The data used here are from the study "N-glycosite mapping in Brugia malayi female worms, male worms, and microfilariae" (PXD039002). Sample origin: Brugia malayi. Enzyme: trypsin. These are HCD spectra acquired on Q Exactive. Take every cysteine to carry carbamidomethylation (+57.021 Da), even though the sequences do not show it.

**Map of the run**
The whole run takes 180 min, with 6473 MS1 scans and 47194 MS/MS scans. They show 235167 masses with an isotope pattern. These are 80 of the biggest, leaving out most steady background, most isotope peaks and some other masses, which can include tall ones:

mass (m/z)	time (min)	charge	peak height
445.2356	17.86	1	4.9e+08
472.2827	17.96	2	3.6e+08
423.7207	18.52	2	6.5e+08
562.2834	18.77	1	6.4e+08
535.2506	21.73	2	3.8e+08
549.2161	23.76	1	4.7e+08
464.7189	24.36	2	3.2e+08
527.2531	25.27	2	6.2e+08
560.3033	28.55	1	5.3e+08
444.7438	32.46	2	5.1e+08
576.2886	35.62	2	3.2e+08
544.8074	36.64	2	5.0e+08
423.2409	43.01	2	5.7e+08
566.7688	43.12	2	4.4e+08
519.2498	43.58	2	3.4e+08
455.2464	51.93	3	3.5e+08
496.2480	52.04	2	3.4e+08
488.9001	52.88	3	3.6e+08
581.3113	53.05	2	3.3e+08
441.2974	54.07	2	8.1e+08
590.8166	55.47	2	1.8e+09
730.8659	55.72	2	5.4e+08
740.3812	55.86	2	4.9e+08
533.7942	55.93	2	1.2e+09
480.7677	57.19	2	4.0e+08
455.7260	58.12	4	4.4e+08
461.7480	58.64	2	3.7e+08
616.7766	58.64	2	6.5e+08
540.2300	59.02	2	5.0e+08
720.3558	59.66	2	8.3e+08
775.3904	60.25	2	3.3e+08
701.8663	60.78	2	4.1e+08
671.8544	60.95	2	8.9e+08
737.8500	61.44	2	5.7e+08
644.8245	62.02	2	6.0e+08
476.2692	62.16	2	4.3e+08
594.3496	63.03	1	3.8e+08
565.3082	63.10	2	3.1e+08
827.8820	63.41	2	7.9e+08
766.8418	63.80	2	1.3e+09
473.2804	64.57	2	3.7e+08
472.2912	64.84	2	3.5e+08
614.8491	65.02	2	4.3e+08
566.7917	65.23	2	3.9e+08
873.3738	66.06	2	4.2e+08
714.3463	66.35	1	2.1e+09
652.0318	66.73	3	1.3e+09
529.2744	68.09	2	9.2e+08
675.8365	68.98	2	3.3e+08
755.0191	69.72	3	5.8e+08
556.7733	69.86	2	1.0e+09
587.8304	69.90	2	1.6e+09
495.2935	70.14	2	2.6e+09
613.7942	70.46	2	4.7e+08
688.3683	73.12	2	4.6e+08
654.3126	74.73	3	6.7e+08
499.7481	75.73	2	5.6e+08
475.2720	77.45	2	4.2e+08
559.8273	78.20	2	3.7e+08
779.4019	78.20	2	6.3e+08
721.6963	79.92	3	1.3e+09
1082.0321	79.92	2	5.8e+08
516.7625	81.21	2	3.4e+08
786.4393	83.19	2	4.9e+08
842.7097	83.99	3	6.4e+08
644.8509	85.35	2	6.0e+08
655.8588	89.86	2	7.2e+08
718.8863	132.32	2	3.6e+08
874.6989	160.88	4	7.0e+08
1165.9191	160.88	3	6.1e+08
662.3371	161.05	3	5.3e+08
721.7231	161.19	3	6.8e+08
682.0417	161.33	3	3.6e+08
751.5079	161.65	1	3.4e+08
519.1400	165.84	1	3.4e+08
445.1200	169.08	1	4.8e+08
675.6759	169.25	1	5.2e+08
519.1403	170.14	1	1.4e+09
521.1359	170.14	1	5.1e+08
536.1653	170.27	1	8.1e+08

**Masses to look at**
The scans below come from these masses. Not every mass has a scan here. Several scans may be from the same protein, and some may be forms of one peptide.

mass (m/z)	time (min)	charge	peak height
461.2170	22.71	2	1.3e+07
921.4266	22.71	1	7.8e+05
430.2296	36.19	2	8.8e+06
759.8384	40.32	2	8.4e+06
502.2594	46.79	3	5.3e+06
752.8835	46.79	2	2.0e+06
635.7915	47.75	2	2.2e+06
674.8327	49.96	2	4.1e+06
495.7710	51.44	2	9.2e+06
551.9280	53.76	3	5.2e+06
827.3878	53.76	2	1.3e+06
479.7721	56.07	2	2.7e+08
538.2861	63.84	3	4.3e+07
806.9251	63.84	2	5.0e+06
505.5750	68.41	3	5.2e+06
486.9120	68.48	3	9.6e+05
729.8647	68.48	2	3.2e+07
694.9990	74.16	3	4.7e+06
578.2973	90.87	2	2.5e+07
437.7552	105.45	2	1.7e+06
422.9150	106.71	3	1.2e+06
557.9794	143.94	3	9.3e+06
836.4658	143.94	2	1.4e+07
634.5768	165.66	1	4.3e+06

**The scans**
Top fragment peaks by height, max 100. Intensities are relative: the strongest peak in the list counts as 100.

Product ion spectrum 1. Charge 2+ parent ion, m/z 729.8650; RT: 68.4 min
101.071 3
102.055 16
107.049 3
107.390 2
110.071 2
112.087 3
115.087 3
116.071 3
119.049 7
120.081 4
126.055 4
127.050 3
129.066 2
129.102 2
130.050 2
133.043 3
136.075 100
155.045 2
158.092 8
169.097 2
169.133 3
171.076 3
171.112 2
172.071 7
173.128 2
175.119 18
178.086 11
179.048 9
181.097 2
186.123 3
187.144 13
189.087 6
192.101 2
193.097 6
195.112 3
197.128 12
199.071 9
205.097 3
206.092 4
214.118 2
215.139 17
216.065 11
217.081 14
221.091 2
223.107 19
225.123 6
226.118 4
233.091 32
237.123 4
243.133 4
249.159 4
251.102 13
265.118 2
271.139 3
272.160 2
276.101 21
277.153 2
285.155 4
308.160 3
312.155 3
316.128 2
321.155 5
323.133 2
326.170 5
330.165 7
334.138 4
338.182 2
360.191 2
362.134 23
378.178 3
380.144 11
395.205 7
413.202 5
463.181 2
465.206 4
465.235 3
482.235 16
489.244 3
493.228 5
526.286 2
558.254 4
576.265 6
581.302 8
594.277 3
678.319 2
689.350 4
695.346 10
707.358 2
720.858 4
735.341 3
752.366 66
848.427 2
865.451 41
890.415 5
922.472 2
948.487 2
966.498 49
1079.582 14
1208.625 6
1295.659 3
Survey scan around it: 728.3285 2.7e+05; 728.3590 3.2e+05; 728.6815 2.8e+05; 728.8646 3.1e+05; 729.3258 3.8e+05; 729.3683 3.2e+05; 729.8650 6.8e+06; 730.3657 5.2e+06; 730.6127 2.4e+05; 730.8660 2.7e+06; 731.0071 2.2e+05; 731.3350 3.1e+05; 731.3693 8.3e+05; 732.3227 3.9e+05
Fragment matches: [(175.119, "y1"), (338.182, "y2"), (395.205, "y3"), (482.235, "y4"), (581.302, "y5"), (695.346, "y6"), (752.366, "y7"), (865.451, "y8"), (966.498, "y9"), (1079.582, "y10"), (1208.625, "y11"), (1295.659, "y12"), (251.102, "b2"), (380.144, "b3"), (493.228, "b4"), (594.277, "b5"), (707.358, "b6"), (158.092, "y1-NH3"), (321.155, "y2-NH3"), (378.178, "y3-NH3"), (465.206, "y4-NH3"), (678.319, "y6-NH3"), (735.341, "y7-NH3"), (848.427, "y8-NH3"), (948.487, "y9-H2O"), (233.091, "b2-H2O"), (362.134, "b3-H2O"), (576.265, "b5-H2O"), (689.350, "b6-H2O"), (223.107, "a2"), (465.235, "a4"), (720.858, "precursor-H2O^2+"), (171.112, "int. LG"), (172.071, "int. GN"), (186.123, "int. NV-CO"), (187.144, "int. LT-CO"), (189.087, "int. SE-CO"), (193.097, "int. GY-CO"), (197.128, "int. LT-H2O"), (199.071, "int. SE-H2O"), (214.118, "int. NV"), (215.139, "int. LT"), (217.081, "int. SE"), (221.091, "int. GY"), (225.123, "int. EL-H2O"), (243.133, "int. EL"), (271.139, "int. GNV"), (272.160, "int. TLG"), (285.155, "int. LGN"), (312.155, "int. SEL-H2O"), (330.165, "int. SEL"), (102.055, "immonium E"), (112.087, "immonium R-NH3"), (136.075, "immonium Y")]
Peptide matches:
1. YSELTLGNVSGYR	high
From: Sodium/potassium-transporting ATPase subunit alpha (bma-eat-6, A0A0K0J331)

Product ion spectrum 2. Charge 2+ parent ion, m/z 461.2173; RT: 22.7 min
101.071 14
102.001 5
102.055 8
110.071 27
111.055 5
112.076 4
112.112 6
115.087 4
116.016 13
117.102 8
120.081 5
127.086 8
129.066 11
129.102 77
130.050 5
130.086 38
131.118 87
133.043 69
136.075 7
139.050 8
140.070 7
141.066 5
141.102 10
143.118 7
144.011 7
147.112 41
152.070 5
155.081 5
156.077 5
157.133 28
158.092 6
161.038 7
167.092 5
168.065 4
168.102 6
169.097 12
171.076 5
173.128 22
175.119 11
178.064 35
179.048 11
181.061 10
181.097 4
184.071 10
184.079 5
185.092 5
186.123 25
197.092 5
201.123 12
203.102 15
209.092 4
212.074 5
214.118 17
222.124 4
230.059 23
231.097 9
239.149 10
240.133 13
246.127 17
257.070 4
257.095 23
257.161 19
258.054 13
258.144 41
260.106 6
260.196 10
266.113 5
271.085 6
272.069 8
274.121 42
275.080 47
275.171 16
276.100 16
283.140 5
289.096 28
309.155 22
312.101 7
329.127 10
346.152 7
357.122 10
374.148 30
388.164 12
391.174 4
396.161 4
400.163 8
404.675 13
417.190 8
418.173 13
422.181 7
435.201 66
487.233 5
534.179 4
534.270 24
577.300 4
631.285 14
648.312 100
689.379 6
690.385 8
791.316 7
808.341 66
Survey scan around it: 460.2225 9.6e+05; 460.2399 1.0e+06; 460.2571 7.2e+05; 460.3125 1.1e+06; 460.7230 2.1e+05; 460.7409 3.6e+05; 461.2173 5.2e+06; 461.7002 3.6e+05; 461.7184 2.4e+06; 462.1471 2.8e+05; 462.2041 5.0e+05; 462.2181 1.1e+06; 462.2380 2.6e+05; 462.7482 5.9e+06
Fragment matches: [(147.112, "y1"), (275.171, "y2"), (435.201, "y3"), (534.270, "y4"), (648.312, "y5"), (808.341, "y6"), (404.675, "y6^2+"), (274.121, "b2"), (388.164, "b3"), (487.233, "b4"), (129.102, "y1-H2O"), (130.086, "y1-NH3"), (257.161, "y2-H2O"), (258.144, "y2-NH3"), (417.190, "y3-H2O"), (418.173, "y3-NH3"), (631.285, "y5-NH3"), (791.316, "y6-NH3"), (396.161, "y6-NH3^2+"), (246.127, "a2"), (374.148, "int. CNV"), (534.179, "int. CNVC"), (101.071, "immonium Q"), (133.043, "immonium C(cam)")]
Peptide matches:
1. LCNVCQK	high
From: Zinc finger, C2H2 type family protein (Bma-sphk-1, A0A4E9FSF3)

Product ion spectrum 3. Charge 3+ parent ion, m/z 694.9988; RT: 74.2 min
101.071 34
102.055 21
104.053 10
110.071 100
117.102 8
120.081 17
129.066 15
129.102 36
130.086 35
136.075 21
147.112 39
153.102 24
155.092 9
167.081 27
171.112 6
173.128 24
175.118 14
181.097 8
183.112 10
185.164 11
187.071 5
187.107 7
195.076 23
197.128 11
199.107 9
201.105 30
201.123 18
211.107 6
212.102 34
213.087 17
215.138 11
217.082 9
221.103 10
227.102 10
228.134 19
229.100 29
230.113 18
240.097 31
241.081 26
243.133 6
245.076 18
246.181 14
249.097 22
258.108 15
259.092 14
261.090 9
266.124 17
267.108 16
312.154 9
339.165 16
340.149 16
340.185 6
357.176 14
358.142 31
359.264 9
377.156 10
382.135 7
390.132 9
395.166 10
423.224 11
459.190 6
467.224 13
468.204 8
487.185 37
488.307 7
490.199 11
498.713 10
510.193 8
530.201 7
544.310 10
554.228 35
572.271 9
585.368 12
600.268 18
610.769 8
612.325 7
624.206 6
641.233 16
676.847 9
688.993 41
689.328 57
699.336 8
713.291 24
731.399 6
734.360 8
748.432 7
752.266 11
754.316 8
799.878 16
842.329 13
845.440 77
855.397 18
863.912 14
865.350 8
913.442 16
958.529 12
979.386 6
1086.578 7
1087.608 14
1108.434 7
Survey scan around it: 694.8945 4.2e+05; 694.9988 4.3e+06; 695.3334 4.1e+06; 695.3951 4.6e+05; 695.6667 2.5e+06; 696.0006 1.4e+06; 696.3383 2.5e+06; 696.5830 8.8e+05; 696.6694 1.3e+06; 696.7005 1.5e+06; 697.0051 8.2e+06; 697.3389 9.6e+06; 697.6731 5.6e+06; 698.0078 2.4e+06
Fragment matches: [(147.112, "y1"), (246.181, "y2"), (359.264, "y3"), (488.307, "y4"), (845.440, "y7"), (423.224, "y7^2+"), (958.529, "y8"), (1086.578, "y9"), (612.325, "y10^2+"), (676.847, "y11^2+"), (734.360, "y12^2+"), (799.878, "y13^2+"), (863.912, "y14^2+"), (913.442, "y15^2+"), (258.108, "b2"), (357.176, "b3"), (129.102, "y1-H2O"), (130.086, "y1-NH3"), (855.397, "y14-NH3^2+"), (240.097, "b2-H2O"), (241.081, "b2-NH3"), (339.165, "b3-H2O"), (340.149, "b3-NH3"), (467.224, "b4-H2O"), (468.204, "b4-NH3"), (713.291, "b6-H2O"), (842.329, "b7-H2O"), (979.386, "b8-H2O"), (490.199, "b8-H2O^2+"), (1108.434, "b9-NH3"), (554.228, "b9-H2O^2+"), (610.769, "b10-H2O^2+"), (101.071, "a1"), (230.113, "a2"), (688.993, "precursor-H2O^3+"), (689.328, "precursor-NH3^3+"), (201.105, "int. PM-CO"), (215.138, "int. EL-CO"), (217.082, "int. DE-CO"), (228.134, "int. VQ"), (229.100, "int. PM"), (243.133, "int. EL"), (245.076, "int. DE"), (249.097, "int. EH-H2O"), (259.092, "int. EE"), (261.090, "int. ME"), (266.124, "int. HQ"), (267.108, "int. EH"), (358.142, "int. PME"), (377.156, "int. EHQ-H2O"), (382.135, "int. DEH"), (390.132, "int. MEE"), (395.166, "int. EHQ"), (487.185, "int. PMEE"), (510.193, "int. DEHQ"), (600.268, "int. PMEEL"), (699.336, "int. PMEELV"), (102.055, "immonium E"), (104.053, "immonium M"), (110.071, "immonium H")]
Peptide matches:
1. QEVQMDEHQIPMEELVK	high
From: Sodium/potassium-transporting ATPase subunit alpha (bma-eat-6, A0A0K0J331)

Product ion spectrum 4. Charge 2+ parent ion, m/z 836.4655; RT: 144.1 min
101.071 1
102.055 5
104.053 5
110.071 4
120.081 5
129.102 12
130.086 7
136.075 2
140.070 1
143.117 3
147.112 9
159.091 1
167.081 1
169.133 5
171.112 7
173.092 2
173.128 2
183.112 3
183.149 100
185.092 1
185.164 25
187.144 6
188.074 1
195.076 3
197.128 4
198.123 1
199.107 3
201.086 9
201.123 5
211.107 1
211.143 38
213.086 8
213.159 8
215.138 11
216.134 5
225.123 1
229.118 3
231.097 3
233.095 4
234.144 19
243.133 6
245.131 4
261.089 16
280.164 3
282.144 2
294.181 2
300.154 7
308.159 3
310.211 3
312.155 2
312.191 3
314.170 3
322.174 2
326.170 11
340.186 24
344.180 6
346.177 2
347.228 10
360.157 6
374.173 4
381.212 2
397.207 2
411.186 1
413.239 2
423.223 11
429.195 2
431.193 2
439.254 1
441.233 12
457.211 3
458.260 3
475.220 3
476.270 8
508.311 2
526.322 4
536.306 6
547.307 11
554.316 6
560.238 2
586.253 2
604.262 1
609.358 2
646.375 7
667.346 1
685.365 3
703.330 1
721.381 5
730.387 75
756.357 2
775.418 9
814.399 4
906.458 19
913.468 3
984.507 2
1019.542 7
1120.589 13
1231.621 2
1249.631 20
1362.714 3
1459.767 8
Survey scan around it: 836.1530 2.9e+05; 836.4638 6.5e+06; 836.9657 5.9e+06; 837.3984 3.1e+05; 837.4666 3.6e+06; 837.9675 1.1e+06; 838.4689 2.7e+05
Fragment matches: [(147.112, "y1"), (234.144, "y2"), (347.228, "y3"), (476.270, "y4"), (547.307, "y5"), (646.375, "y6"), (775.418, "y7"), (906.458, "y8"), (1019.542, "y9"), (1120.589, "y10"), (1249.631, "y11"), (1362.714, "y12"), (1459.767, "y13"), (730.387, "y13^2+"), (213.159, "b2"), (310.211, "b3"), (129.102, "y1-H2O"), (130.086, "y1-NH3"), (216.134, "y2-H2O"), (458.260, "y4-H2O"), (1231.621, "y11-H2O"), (721.381, "y13-H2O^2+"), (185.164, "a2"), (282.144, "int. EVA-H2O"), (300.154, "int. EVA"), (314.170, "int. AEL"), (322.174, "int. PIE-H2O"), (326.170, "int. IET-H2O"), (340.186, "int. PIE"), (344.180, "int. IET"), (346.177, "int. TLM"), (360.157, "int. MEV"), (374.173, "int. LME"), (413.239, "int. VAEL"), (429.195, "int. EVAE"), (431.193, "int. MEVA"), (439.254, "int. VPIE"), (441.233, "int. PIET"), (475.220, "int. ETLM"), (554.316, "int. PIETL"), (102.055, "immonium E"), (104.053, "immonium M")]
Peptide matches:
1. LVPIETLMEVAELSK	high
From: Zinc finger, C2H2 type family protein (Bma-sphk-1, A0A4E9FSF3)

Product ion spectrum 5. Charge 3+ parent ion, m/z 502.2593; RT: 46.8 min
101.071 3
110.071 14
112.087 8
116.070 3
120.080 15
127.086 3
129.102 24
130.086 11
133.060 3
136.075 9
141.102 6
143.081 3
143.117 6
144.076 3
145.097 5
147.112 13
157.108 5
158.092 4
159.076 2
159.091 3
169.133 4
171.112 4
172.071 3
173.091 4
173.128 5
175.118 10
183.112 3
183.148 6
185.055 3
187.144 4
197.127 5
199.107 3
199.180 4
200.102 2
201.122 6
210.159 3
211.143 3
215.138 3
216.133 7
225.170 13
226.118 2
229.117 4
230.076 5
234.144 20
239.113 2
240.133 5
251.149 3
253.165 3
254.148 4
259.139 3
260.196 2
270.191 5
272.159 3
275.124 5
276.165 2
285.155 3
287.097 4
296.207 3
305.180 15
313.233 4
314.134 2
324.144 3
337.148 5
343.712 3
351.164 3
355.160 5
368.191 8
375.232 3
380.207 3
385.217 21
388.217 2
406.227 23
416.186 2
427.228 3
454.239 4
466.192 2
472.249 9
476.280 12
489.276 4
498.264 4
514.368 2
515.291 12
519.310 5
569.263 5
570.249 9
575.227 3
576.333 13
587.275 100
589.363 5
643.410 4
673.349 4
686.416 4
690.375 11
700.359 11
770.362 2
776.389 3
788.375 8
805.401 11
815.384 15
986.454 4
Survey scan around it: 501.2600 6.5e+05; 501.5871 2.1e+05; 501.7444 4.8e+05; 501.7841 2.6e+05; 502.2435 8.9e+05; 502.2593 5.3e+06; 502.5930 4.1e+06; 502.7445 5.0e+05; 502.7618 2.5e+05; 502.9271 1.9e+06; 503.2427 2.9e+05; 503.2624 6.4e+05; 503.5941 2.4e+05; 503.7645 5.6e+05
Fragment matches: [(147.112, "y1"), (234.144, "y2"), (305.180, "y3"), (406.227, "y4"), (519.310, "y5"), (576.333, "y6"), (690.375, "y7"), (805.401, "y8"), (270.191, "b2"), (385.217, "b3"), (472.249, "b4"), (587.275, "b5"), (700.359, "b6"), (815.384, "b7"), (986.454, "b9"), (129.102, "y1-H2O"), (130.086, "y1-NH3"), (216.133, "y2-H2O"), (388.217, "y4-H2O"), (673.349, "y7-NH3"), (788.375, "y8-NH3"), (253.165, "b2-NH3"), (127.086, "b2-NH3^2+"), (368.191, "b3-NH3"), (454.239, "b4-H2O"), (569.263, "b5-H2O"), (570.249, "b5-NH3"), (143.117, "int. GL-CO"), (144.076, "int. NG-CO"), (145.097, "int. TA-CO"), (159.076, "int. AS"), (171.112, "int. GL"), (172.071, "int. NG"), (173.091, "int. TA"), (187.144, "int. LT-CO"), (197.127, "int. LT-H2O"), (201.122, "int. LD-CO"), (215.138, "int. LT"), (229.117, "int. LD"), (230.076, "int. DN"), (254.148, "int. GLT-H2O"), (272.159, "int. GLT"), (285.155, "int. NGL"), (287.097, "int. DNG"), (112.087, "immonium R-NH3")]
Peptide matches:
1. RLDSDIDNGLTASK	high
From: Sodium/potassium-transporting ATPase subunit alpha (bma-eat-6, A0A0K0J331)

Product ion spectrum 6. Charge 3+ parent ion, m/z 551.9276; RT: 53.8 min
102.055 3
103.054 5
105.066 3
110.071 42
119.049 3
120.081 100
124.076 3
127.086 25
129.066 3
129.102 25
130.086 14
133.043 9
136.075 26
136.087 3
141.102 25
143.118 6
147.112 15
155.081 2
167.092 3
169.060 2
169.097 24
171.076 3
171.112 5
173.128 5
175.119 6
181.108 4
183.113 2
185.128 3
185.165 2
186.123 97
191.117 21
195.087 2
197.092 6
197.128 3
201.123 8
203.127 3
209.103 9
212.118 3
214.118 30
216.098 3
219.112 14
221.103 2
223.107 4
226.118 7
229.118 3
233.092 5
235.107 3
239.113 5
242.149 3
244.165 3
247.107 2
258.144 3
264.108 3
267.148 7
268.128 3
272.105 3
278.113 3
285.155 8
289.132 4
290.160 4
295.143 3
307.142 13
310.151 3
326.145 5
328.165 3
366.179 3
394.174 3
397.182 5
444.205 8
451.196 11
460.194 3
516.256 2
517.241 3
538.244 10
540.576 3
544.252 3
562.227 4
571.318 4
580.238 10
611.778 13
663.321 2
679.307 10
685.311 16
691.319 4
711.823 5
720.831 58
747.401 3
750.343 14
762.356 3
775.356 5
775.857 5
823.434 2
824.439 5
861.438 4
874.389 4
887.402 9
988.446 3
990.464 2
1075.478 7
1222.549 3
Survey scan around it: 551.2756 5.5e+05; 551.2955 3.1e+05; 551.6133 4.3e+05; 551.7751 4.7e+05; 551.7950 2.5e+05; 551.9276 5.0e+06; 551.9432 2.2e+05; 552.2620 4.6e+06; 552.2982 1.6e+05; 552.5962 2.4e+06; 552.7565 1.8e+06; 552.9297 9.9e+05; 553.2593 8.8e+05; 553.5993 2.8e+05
Fragment matches: [(147.112, "y1"), (307.142, "y2"), (394.174, "y3"), (451.196, "y4"), (580.238, "y5"), (679.307, "y6"), (750.343, "y7"), (887.402, "y8"), (444.205, "y8^2+"), (988.446, "y9"), (1075.478, "y10"), (538.244, "y10^2+"), (1222.549, "y11"), (611.778, "y11^2+"), (685.311, "y12^2+"), (720.831, "y13^2+"), (214.118, "b2"), (285.155, "b3"), (129.102, "y1-H2O"), (130.086, "y1-NH3"), (289.132, "y2-H2O"), (562.227, "y5-H2O"), (711.823, "y13-H2O^2+"), (197.092, "b2-NH3"), (268.128, "b3-NH3"), (186.123, "a2"), (143.118, "int. VA-CO"), (171.112, "int. VA"), (181.108, "int. HA-CO"), (191.117, "int. AF-CO"), (201.123, "int. VE-CO"), (209.103, "int. HA"), (219.112, "int. AF"), (221.103, "int. TH-H2O"), (229.118, "int. VE"), (235.107, "int. FS"), (239.113, "int. TH"), (267.148, "int. FF-CO"), (295.143, "int. FF"), (310.151, "int. THA"), (326.145, "int. STH"), (366.179, "int. AFF"), (397.182, "int. STHA"), (102.055, "immonium E"), (110.071, "immonium H"), (120.081, "immonium F"), (133.043, "immonium C(cam)")]
Peptide matches:
1. NVAFFSTHAVEGSCK	high
From: Sodium/potassium-transporting ATPase subunit alpha (bma-eat-6, A0A0K0J331)

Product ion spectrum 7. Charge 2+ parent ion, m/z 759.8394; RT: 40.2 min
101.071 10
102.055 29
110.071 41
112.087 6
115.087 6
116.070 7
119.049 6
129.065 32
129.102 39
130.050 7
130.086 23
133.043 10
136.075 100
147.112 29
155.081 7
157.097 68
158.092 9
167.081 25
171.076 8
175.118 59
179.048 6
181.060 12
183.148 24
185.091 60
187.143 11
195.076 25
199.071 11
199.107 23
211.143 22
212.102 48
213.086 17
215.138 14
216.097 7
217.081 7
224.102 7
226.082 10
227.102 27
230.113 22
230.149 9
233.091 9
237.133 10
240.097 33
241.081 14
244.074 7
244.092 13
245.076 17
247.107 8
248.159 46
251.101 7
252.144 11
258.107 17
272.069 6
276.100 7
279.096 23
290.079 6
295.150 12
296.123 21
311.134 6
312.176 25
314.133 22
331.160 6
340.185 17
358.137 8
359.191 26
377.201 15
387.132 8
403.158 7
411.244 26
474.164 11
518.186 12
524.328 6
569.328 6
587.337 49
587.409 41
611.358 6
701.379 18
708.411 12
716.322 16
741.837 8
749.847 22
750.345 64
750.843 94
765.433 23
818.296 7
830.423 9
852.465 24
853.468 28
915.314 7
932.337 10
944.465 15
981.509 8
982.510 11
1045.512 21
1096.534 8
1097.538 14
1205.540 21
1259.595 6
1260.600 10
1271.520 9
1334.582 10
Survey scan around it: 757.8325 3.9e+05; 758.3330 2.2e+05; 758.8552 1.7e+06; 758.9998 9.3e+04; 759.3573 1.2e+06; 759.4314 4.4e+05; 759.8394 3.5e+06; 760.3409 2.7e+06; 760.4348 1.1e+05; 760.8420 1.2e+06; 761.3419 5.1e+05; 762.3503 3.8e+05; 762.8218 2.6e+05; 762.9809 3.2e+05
Fragment matches: [(147.112, "y1"), (248.159, "y2"), (377.201, "y3"), (587.337, "y5"), (701.379, "y6"), (830.423, "y7"), (944.465, "y8"), (1045.512, "y9"), (1205.540, "y10"), (1334.582, "y11"), (716.322, "y12^2+"), (185.091, "b2"), (314.133, "b3"), (474.164, "b4"), (818.296, "b7"), (932.337, "b8"), (1271.520, "b11"), (129.102, "y1-H2O"), (130.086, "y1-NH3"), (230.149, "y2-H2O"), (359.191, "y3-H2O"), (569.328, "y5-H2O"), (167.081, "b2-H2O"), (296.123, "b3-H2O"), (915.314, "b8-NH3"), (157.097, "a2"), (340.185, "int. PLE"), (358.137, "int. NEN"), (387.132, "int. PEC"), (102.055, "immonium E"), (133.043, "immonium C(cam)")]
Peptide matches:
1. SPECTNENPLETK	high
From: Sodium/potassium-transporting ATPase subunit alpha (bma-eat-6, A0A0K0J331)
Probably co-isolated: QEYDESGPSIVHR, 2+, precursor 758.85. Ions: y1 175.118, b2 258.107, y2 312.176, y3 411.244, y4 524.328, y5 611.358, y6 708.411, y7 765.433, y8 852.465, y9 981.509, y10 1096.534, y11 1259.595

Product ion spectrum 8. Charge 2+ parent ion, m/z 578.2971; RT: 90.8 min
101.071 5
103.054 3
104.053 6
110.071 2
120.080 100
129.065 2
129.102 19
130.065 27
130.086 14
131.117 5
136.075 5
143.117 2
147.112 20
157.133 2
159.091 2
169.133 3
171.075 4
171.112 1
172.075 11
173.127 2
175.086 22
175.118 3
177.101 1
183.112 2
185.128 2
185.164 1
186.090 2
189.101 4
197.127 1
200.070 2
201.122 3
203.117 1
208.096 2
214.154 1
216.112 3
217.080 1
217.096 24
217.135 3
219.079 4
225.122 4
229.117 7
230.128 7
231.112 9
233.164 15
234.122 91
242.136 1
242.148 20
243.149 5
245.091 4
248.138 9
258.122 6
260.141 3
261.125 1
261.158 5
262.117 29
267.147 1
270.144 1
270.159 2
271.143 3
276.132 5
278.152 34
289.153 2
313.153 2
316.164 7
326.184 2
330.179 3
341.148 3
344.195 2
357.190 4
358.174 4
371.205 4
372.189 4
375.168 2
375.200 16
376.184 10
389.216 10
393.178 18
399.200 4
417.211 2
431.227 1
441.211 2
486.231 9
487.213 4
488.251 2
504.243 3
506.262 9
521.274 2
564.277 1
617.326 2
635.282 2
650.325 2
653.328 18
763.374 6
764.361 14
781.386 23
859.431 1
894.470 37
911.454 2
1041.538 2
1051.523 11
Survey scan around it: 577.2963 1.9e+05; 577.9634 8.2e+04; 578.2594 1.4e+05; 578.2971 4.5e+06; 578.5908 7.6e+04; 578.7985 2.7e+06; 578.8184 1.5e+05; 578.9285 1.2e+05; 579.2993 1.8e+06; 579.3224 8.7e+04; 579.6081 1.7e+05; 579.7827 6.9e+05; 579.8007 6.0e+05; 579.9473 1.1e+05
Fragment matches: [(147.112, "y1"), (278.152, "y2"), (393.178, "y3"), (506.262, "y4"), (653.328, "y5"), (781.386, "y6"), (894.470, "y7"), (1041.538, "y8"), (521.274, "y8^2+"), (262.117, "b2"), (375.200, "b3"), (650.325, "b5"), (129.102, "y1-H2O"), (130.086, "y1-NH3"), (260.141, "y2-H2O"), (261.125, "y2-NH3"), (375.168, "y3-H2O"), (488.251, "y4-H2O"), (763.374, "y6-H2O"), (764.361, "y6-NH3"), (245.091, "b2-NH3"), (357.190, "b3-H2O"), (358.174, "b3-NH3"), (486.231, "b4-NH3"), (234.122, "a2"), (201.122, "int. ID-CO"), (214.154, "int. IQ-CO"), (229.117, "int. ID"), (233.164, "int. FI-CO"), (242.148, "int. IQ"), (248.138, "int. QF-CO"), (261.158, "int. FI"), (276.132, "int. QF"), (376.184, "int. FID"), (389.216, "int. FIQ"), (504.243, "int. QFID"), (101.071, "immonium Q"), (104.053, "immonium M"), (120.080, "immonium F"), (243.149, "int. IQ isotope")]
Peptide matches:
1. NFIQFIDMK	high
From: Zinc finger, C2H2 type family protein (Bma-sphk-1, A0A4E9FSF3)

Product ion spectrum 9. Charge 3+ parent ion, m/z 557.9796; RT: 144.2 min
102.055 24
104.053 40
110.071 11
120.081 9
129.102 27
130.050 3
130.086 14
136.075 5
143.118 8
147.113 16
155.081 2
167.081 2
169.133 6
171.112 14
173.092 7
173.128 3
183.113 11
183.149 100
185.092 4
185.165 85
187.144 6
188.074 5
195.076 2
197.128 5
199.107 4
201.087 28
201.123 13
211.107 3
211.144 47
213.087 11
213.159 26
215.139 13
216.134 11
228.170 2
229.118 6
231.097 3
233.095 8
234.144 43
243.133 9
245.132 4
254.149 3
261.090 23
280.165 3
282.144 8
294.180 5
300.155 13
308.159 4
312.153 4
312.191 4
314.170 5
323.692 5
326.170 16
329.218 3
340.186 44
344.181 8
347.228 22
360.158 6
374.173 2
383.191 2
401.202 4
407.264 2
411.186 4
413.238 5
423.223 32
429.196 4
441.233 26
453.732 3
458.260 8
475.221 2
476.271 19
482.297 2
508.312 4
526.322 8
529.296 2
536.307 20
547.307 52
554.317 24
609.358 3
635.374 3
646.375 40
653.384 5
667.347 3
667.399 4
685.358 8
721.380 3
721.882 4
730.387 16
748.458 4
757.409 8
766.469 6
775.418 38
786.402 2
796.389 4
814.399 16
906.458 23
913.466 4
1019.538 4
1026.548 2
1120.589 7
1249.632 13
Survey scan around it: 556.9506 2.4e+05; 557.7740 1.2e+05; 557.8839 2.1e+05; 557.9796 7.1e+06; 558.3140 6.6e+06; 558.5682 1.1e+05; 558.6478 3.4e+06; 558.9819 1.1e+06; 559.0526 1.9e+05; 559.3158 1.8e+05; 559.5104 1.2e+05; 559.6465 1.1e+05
Same neutral mass as scan 4, at another charge and at about the same time. The peaks in common include that scan's y5, y6, y7, y8, y9, y10, y11 and y13^2+.
Fragment matches: [(147.113, "y1"), (234.144, "y2"), (347.228, "y3"), (476.271, "y4"), (547.307, "y5"), (646.375, "y6"), (323.692, "y6^2+"), (775.418, "y7"), (906.458, "y8"), (453.732, "y8^2+"), (1019.538, "y9"), (1120.589, "y10"), (1249.632, "y11"), (730.387, "y13^2+"), (213.159, "b2"), (653.384, "b6"), (766.469, "b7"), (1026.548, "b9"), (129.102, "y1-H2O"), (130.086, "y1-NH3"), (216.134, "y2-H2O"), (329.218, "y3-H2O"), (458.260, "y4-H2O"), (529.296, "y5-H2O"), (757.409, "y7-H2O"), (721.380, "y13-H2O^2+"), (635.374, "b6-H2O"), (748.458, "b7-H2O"), (185.165, "a2"), (143.118, "int. VA-CO"), (169.133, "int. VP-CO"), (171.112, "int. VA"), (173.092, "int. AE-CO"), (173.128, "int. LS-CO"), (183.113, "int. LS-H2O"), (183.149, "int. PI-CO"), (187.144, "int. TL-CO"), (197.128, "int. VP"), (201.087, "int. AE"), (201.123, "int. LS"), (211.107, "int. EV-H2O"), (211.144, "int. PI"), (213.087, "int. ET-H2O"), (215.139, "int. TL"), (229.118, "int. EV"), (231.097, "int. ET"), (233.095, "int. ME-CO"), (243.133, "int. IE"), (245.132, "int. LM"), (261.090, "int. ME"), (282.144, "int. EVA-H2O"), (300.155, "int. EVA"), (314.170, "int. AEL"), (326.170, "int. IET-H2O"), (340.186, "int. PIE"), (344.181, "int. IET"), (360.158, "int. MEV"), (374.173, "int. LME"), (401.202, "int. AELS"), (413.238, "int. VAEL"), (429.196, "int. EVAE"), (441.233, "int. PIET"), (475.221, "int. ETLM"), (554.317, "int. PIETL"), (685.358, "int. PIETLM"), (102.055, "immonium E"), (104.053, "immonium M"), (721.882, "y13-H2O^2+ isotope")]
Peptide matches:
1. LVPIETLMEVAELSK	high
From: Zinc finger, C2H2 type family protein (Bma-sphk-1, A0A4E9FSF3)

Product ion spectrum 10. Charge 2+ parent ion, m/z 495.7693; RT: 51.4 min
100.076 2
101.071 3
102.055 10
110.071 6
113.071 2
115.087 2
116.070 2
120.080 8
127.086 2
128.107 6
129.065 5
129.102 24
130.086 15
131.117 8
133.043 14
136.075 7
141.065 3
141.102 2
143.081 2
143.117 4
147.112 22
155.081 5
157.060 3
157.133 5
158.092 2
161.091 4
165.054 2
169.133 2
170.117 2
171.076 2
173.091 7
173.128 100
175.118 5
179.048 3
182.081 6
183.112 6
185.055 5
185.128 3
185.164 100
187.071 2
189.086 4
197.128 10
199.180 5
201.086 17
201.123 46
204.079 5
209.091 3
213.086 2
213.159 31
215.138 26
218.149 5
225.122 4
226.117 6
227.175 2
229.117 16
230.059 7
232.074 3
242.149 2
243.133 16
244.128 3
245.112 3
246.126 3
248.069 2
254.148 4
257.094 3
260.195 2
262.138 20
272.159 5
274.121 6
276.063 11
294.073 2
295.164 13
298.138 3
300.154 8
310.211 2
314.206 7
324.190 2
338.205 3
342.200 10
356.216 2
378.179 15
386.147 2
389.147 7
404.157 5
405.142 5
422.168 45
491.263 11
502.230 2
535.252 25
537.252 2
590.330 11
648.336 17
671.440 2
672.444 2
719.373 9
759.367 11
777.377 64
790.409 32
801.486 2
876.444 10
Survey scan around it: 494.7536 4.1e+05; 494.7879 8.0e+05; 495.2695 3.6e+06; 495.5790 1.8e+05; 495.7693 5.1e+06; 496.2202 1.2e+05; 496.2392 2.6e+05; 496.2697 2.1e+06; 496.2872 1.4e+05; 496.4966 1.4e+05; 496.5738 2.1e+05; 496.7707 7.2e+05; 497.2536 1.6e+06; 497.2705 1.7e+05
Fragment matches: [(147.112, "y1"), (218.149, "y2"), (378.179, "y3"), (491.263, "y4"), (590.330, "y5"), (719.373, "y6"), (790.409, "y7"), (201.123, "b2"), (272.159, "b3"), (129.102, "y1-H2O"), (130.086, "y1-NH3"), (183.112, "b2-H2O"), (254.148, "b3-H2O"), (173.128, "a2"), (300.154, "int. AEV"), (502.230, "int. EVIC"), (102.055, "immonium E"), (133.043, "immonium C(cam)")]
Peptide matches:
1. SLAEVICAK	high
From: Uncharacterized protein (Bm9644, A0A4E9ET57)
Probably co-isolated: LVEIICDK, 2+, precursor 495.27. Ions: b2 213.159, y2 262.138, b3 342.200, y3 422.168, y4 535.252, y5 648.336, y6 777.377, y7 876.444

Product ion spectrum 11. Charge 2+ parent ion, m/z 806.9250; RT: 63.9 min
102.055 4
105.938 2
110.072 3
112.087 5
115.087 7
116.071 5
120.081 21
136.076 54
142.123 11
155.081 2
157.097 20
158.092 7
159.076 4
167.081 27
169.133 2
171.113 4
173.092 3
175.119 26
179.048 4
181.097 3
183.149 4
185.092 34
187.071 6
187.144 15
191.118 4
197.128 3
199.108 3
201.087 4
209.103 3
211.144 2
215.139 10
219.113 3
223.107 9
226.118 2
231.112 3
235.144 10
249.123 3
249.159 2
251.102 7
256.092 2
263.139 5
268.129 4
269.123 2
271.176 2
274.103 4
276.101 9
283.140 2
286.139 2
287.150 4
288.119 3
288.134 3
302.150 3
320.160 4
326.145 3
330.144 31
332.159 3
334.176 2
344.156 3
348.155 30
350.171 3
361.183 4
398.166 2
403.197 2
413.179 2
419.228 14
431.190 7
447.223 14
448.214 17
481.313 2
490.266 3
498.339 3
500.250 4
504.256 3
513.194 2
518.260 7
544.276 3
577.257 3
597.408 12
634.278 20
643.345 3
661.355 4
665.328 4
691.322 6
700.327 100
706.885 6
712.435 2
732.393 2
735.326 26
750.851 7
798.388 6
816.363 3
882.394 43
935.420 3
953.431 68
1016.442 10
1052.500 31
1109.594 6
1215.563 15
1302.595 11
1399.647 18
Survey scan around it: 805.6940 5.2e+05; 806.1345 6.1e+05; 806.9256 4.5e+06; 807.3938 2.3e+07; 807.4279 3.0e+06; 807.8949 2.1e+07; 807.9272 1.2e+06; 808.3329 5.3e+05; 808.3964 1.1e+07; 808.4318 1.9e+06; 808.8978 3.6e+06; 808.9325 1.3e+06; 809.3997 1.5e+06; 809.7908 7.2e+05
Fragment matches: [(175.119, "y1"), (498.339, "y4"), (597.408, "y5"), (712.435, "y6"), (1109.594, "y10"), (706.885, "y12^2+"), (201.087, "b2"), (348.155, "b3"), (504.256, "b4"), (1016.442, "b9"), (158.092, "y1-NH3"), (271.176, "y2-NH3"), (481.313, "y4-NH3"), (330.144, "b3-H2O"), (173.092, "a2"), (320.160, "a3"), (102.055, "immonium E"), (112.087, "immonium R-NH3"), (120.081, "immonium F")]
Peptide matches:
1. AEFRPGQDDVPILR	high
From: Sodium/potassium-transporting ATPase subunit alpha (bma-eat-6, A0A0K0J331)
Probably co-isolated: ITPSYVAFTGESGER, 2+, precursor 807.39. Ions: b2 215.139, y3 361.183, y4 448.214, y5 577.257, y6 634.278, b6 661.355, b7 732.393, y7 735.326, y8 882.394, y9 953.431, y10 1052.500, y11 1215.563, y12 1302.595, y13 1399.647

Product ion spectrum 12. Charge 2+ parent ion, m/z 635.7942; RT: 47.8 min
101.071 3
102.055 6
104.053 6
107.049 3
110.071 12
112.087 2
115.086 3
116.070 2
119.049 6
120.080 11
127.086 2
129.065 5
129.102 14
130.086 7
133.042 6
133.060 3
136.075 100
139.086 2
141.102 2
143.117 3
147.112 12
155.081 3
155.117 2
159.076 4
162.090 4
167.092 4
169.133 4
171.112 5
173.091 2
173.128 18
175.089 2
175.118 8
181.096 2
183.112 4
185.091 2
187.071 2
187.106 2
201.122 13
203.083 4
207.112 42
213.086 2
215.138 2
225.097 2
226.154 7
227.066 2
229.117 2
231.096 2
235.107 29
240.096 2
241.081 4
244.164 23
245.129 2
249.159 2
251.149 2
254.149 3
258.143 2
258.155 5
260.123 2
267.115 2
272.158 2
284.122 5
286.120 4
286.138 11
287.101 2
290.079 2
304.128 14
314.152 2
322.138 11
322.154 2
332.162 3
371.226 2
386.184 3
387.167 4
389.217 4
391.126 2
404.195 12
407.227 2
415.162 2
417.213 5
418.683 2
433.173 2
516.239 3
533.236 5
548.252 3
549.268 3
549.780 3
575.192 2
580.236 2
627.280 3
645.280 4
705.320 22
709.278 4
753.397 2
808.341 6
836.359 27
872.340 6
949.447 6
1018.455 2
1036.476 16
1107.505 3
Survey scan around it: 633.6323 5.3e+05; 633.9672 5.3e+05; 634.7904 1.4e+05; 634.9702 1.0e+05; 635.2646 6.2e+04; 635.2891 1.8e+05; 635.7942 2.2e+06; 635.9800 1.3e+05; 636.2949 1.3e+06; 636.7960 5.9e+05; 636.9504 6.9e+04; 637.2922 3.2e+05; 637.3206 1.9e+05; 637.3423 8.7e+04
Fragment matches: [(147.112, "y1"), (244.164, "y2"), (404.195, "y3"), (533.236, "y4"), (705.320, "y6"), (836.359, "y7"), (418.683, "y7^2+"), (949.447, "y8"), (1036.476, "y9"), (1107.505, "y10"), (235.107, "b2"), (322.138, "b3"), (129.102, "y1-H2O"), (130.086, "y1-NH3"), (226.154, "y2-H2O"), (386.184, "y3-H2O"), (387.167, "y3-NH3"), (1018.455, "y9-H2O"), (304.128, "b3-H2O"), (417.213, "b4-H2O"), (548.252, "b5-H2O"), (207.112, "a2"), (627.280, "precursor-NH3^2+"), (155.081, "int. AT-H2O"), (159.076, "int. AS"), (173.091, "int. AT"), (173.128, "int. SL-CO"), (175.089, "int. MA-CO"), (183.112, "int. SL-H2O"), (201.122, "int. SL"), (203.083, "int. MA"), (213.086, "int. TE-H2O"), (231.096, "int. TE"), (245.129, "int. LM"), (254.149, "int. ASL-H2O"), (272.158, "int. ASL"), (290.079, "int. EC"), (314.152, "int. SLM-H2O"), (332.162, "int. SLM"), (391.126, "int. TEC"), (433.173, "int. MATE"), (102.055, "immonium E"), (104.053, "immonium M"), (133.042, "immonium C(cam)"), (136.075, "immonium Y")]
Peptide matches:
1. YASLMATECPK	high
From: Bm3123 (Bm3123, A0A0H5S3L7)

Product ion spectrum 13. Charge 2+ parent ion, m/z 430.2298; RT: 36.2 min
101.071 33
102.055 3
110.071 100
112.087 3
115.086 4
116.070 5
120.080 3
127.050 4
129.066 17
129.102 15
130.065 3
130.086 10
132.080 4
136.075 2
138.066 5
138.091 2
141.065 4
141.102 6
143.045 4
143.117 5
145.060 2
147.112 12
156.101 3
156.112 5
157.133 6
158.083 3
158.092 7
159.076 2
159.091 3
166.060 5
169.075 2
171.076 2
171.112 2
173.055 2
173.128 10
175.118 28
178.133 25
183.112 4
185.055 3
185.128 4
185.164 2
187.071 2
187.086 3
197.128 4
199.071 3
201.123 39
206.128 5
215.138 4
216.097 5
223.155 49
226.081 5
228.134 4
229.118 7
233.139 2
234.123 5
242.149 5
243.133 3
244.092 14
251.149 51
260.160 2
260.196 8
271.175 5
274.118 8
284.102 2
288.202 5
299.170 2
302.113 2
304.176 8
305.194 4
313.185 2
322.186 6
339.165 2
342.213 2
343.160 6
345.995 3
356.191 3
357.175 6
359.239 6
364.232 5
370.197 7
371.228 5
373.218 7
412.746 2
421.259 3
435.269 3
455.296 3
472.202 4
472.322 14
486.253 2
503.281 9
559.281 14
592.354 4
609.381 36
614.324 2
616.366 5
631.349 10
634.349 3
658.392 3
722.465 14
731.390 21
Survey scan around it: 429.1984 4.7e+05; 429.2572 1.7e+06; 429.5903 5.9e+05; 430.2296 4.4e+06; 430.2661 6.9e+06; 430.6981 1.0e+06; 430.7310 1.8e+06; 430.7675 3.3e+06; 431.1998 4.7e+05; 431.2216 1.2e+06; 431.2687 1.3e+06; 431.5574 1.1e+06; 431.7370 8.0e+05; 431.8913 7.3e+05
Fragment matches: [(147.112, "y1"), (260.196, "y2"), (503.281, "y4"), (616.366, "y5"), (731.390, "y6"), (129.066, "b2"), (244.092, "b3"), (357.175, "b4"), (129.102, "y1-H2O"), (130.086, "y1-NH3"), (371.228, "y3-H2O"), (486.253, "y4-NH3"), (226.081, "b3-H2O"), (339.165, "b4-H2O"), (101.071, "a2"), (216.097, "a3"), (102.055, "immonium E")]
Peptide matches:
1. GADINELK	medium
From: Sodium/potassium-transporting ATPase subunit alpha (bma-eat-6, A0A0K0J331), if the peptide is right

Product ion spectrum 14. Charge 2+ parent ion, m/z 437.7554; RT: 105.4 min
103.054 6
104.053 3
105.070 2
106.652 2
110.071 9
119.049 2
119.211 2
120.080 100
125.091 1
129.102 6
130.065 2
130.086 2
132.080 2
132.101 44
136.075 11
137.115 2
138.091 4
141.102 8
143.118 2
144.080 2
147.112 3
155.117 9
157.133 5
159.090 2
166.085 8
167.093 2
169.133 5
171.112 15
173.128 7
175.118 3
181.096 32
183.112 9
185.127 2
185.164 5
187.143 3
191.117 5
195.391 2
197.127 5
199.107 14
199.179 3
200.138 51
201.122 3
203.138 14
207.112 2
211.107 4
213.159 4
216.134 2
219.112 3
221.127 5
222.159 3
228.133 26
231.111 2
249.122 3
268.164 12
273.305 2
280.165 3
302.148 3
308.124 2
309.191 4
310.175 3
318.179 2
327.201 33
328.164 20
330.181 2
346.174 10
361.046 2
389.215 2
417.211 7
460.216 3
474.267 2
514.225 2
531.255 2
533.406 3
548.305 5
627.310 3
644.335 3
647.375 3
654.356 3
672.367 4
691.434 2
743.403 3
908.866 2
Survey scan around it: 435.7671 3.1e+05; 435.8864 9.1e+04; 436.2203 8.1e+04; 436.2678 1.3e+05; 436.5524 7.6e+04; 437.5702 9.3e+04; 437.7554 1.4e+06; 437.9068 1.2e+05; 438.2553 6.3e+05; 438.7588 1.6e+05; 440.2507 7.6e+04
Fragment matches: [(132.101, "y1"), (203.138, "y2"), (548.305, "y5"), (647.375, "y6"), (228.133, "b2"), (327.201, "b3"), (672.367, "b6"), (743.403, "b7"), (185.127, "y2-H2O"), (211.107, "b2-NH3"), (309.191, "b3-H2O"), (310.175, "b3-NH3"), (654.356, "b6-H2O"), (200.138, "a2"), (169.133, "int. VP-CO"), (171.112, "int. PT-CO"), (181.096, "int. PT-H2O"), (185.164, "int. LV-CO"), (191.117, "int. FA-CO"), (197.127, "int. VP"), (199.107, "int. PT"), (213.159, "int. LV"), (219.112, "int. FA"), (221.127, "int. TF-CO"), (231.111, "int. TF-H2O"), (249.122, "int. TF"), (328.164, "int. PTF-H2O"), (346.174, "int. PTF"), (417.211, "int. PTFA"), (120.080, "immonium F")]
Peptide matches:
1. NLVPTFAL	medium
From: Sodium/potassium-transporting ATPase subunit alpha (bma-eat-6, A0A0K0J331), if the peptide is right

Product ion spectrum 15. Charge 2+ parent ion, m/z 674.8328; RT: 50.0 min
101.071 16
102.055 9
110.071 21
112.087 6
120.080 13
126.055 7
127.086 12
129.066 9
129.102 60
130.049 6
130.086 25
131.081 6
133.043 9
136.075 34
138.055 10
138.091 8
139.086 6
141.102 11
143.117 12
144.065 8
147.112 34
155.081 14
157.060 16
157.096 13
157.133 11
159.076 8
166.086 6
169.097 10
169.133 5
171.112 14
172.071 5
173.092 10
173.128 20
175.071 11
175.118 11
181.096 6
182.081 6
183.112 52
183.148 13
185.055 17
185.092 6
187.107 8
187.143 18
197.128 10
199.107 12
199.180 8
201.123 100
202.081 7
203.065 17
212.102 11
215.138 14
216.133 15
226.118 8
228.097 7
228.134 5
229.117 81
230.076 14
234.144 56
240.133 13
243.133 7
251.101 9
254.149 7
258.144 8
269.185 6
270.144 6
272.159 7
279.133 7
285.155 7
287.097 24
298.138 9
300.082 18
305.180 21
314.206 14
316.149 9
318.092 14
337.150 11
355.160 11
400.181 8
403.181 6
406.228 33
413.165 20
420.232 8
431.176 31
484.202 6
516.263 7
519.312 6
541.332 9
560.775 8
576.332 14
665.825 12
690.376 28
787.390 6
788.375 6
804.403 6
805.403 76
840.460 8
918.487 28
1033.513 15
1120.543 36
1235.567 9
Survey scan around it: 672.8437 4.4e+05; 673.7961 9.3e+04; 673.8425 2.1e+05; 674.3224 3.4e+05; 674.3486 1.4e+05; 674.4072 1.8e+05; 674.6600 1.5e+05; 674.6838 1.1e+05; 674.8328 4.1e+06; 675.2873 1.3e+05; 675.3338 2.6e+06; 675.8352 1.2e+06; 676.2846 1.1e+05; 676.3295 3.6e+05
Relative to scan 5, the neutral mass is about 156.11 Da lighter. Shared peaks include scan 5's y1, y2, y3, y4, y5, y6, y7 and y8. Moved by the same mass: scan 5's b3 to 229.117 (b2 here), b4 to 316.149 (b3 here), b5 to 431.176 (b4 here).
Fragment matches: [(147.112, "y1"), (234.144, "y2"), (305.180, "y3"), (406.228, "y4"), (519.312, "y5"), (576.332, "y6"), (690.376, "y7"), (805.403, "y8"), (918.487, "y9"), (1033.513, "y10"), (1120.543, "y11"), (560.775, "y11^2+"), (1235.567, "y12"), (229.117, "b2"), (316.149, "b3"), (431.176, "b4"), (129.102, "y1-H2O"), (130.086, "y1-NH3"), (216.133, "y2-H2O"), (787.390, "y8-H2O"), (788.375, "y8-NH3"), (298.138, "b3-H2O"), (413.165, "b4-H2O"), (201.123, "a2"), (403.181, "a4"), (665.825, "precursor-H2O^2+"), (131.081, "int. AS-CO"), (143.117, "int. GL-CO"), (155.081, "int. TA-H2O"), (159.076, "int. AS"), (171.112, "int. GL"), (172.071, "int. NG"), (173.092, "int. TA"), (175.071, "int. DS-CO"), (185.055, "int. DS-H2O"), (187.143, "int. LT-CO"), (197.128, "int. LT-H2O"), (202.081, "int. DN-CO"), (203.065, "int. DS"), (215.138, "int. LT"), (230.076, "int. DN"), (254.149, "int. GLT-H2O"), (272.159, "int. GLT"), (285.155, "int. NGL"), (287.097, "int. DNG"), (300.082, "int. DSD-H2O"), (318.092, "int. DSD"), (400.181, "int. IDNG")]
Peptide matches:
1. LDSDIDNGLTASK	high
From: Sodium/potassium-transporting ATPase subunit alpha (bma-eat-6, A0A0K0J331)

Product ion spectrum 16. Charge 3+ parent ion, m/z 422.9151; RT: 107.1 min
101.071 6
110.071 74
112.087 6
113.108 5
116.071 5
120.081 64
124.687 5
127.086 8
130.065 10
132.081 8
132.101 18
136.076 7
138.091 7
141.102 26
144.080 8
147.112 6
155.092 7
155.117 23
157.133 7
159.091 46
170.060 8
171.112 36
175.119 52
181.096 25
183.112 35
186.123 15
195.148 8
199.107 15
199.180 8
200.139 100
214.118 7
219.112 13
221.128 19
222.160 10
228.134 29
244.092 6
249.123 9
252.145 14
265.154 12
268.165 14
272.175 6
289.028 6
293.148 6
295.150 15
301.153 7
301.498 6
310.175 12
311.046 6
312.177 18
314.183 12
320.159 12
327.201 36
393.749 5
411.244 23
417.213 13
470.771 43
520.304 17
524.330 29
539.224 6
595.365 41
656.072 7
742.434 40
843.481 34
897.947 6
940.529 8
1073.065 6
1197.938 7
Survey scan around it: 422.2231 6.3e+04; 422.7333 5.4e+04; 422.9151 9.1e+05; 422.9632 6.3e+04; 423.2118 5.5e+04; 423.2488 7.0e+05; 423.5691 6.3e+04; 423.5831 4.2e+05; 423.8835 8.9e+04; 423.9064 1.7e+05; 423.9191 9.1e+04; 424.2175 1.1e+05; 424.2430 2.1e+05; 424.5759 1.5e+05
Fragment matches: [(175.119, "y1"), (312.177, "y2"), (411.244, "y3"), (524.330, "y4"), (595.365, "y5"), (742.434, "y6"), (843.481, "y7"), (940.529, "y8"), (470.771, "y8^2+"), (314.183, "y8^3+"), (520.304, "y9^2+"), (228.134, "b2"), (327.201, "b3"), (295.150, "y2-NH3"), (310.175, "b3-NH3"), (200.139, "a2"), (171.112, "int. PT-CO"), (181.096, "int. PT-H2O"), (199.107, "int. PT"), (219.112, "int. FA"), (221.128, "int. TF-CO"), (249.123, "int. TF"), (320.159, "int. TFA"), (417.213, "int. PTFA"), (110.071, "immonium H"), (112.087, "immonium R-NH3"), (120.081, "immonium F")]
Peptide matches:
1. NLVPTFALVHR	high
From: Sodium/potassium-transporting ATPase subunit alpha (bma-eat-6, A0A0K0J331)

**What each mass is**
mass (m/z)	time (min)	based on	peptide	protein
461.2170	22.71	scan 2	LCNVCQK	Bma-sphk-1
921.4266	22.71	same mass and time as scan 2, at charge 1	LCNVCQK	Bma-sphk-1
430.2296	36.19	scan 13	GADINELK (uncertain)	bma-eat-6, if the peptide is right
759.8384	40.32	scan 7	SPECTNENPLETK	bma-eat-6
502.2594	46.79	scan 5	RLDSDIDNGLTASK	bma-eat-6
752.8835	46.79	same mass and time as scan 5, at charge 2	RLDSDIDNGLTASK	bma-eat-6
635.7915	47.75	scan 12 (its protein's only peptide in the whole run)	YASLMATECPK	Bm3123 (A0A0H5S3L7) (rests on one peptide)
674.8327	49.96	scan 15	LDSDIDNGLTASK	bma-eat-6
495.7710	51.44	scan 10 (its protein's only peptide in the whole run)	SLAEVICAK	Uncharacterized protein (A0A4E9ET57) (rests on one peptide)
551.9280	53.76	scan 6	NVAFFSTHAVEGSCK	bma-eat-6
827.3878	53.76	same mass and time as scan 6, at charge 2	NVAFFSTHAVEGSCK	bma-eat-6
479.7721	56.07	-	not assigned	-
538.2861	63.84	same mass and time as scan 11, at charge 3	AEFRPGQDDVPILR	bma-eat-6
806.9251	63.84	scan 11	AEFRPGQDDVPILR	bma-eat-6
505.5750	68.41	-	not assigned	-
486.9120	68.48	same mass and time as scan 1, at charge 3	YSELTLGNVSGYR	bma-eat-6
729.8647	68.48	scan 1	YSELTLGNVSGYR	bma-eat-6
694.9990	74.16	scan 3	QEVQMDEHQIPMEELVK	bma-eat-6
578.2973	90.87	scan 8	NFIQFIDMK	Bma-sphk-1
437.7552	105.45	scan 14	NLVPTFAL (uncertain)	bma-eat-6, if the peptide is right
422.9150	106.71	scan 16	NLVPTFALVHR	bma-eat-6
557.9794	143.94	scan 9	LVPIETLMEVAELSK	Bma-sphk-1
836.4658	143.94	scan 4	LVPIETLMEVAELSK	Bma-sphk-1
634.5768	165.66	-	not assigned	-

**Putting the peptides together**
- Scans 1, 3, 5, 6, 7, 11, 15 and 16: 8 peptides of Sodium/potassium-transporting ATPase subunit alpha (bma-eat-6, A0A0K0J331). These scans cover residues 26-56, 152-162, 217-244, 421-434 and 449-461 of its 1012 residues. Scans 13 and 14 may belong here too.
- Scans 2, 4, 8 and 9: 3 peptides of Zinc finger, C2H2 type family protein (Bma-sphk-1, A0A4E9FSF3). These scans cover residues 456-470, 480-486 and 512-520 of its 667 residues.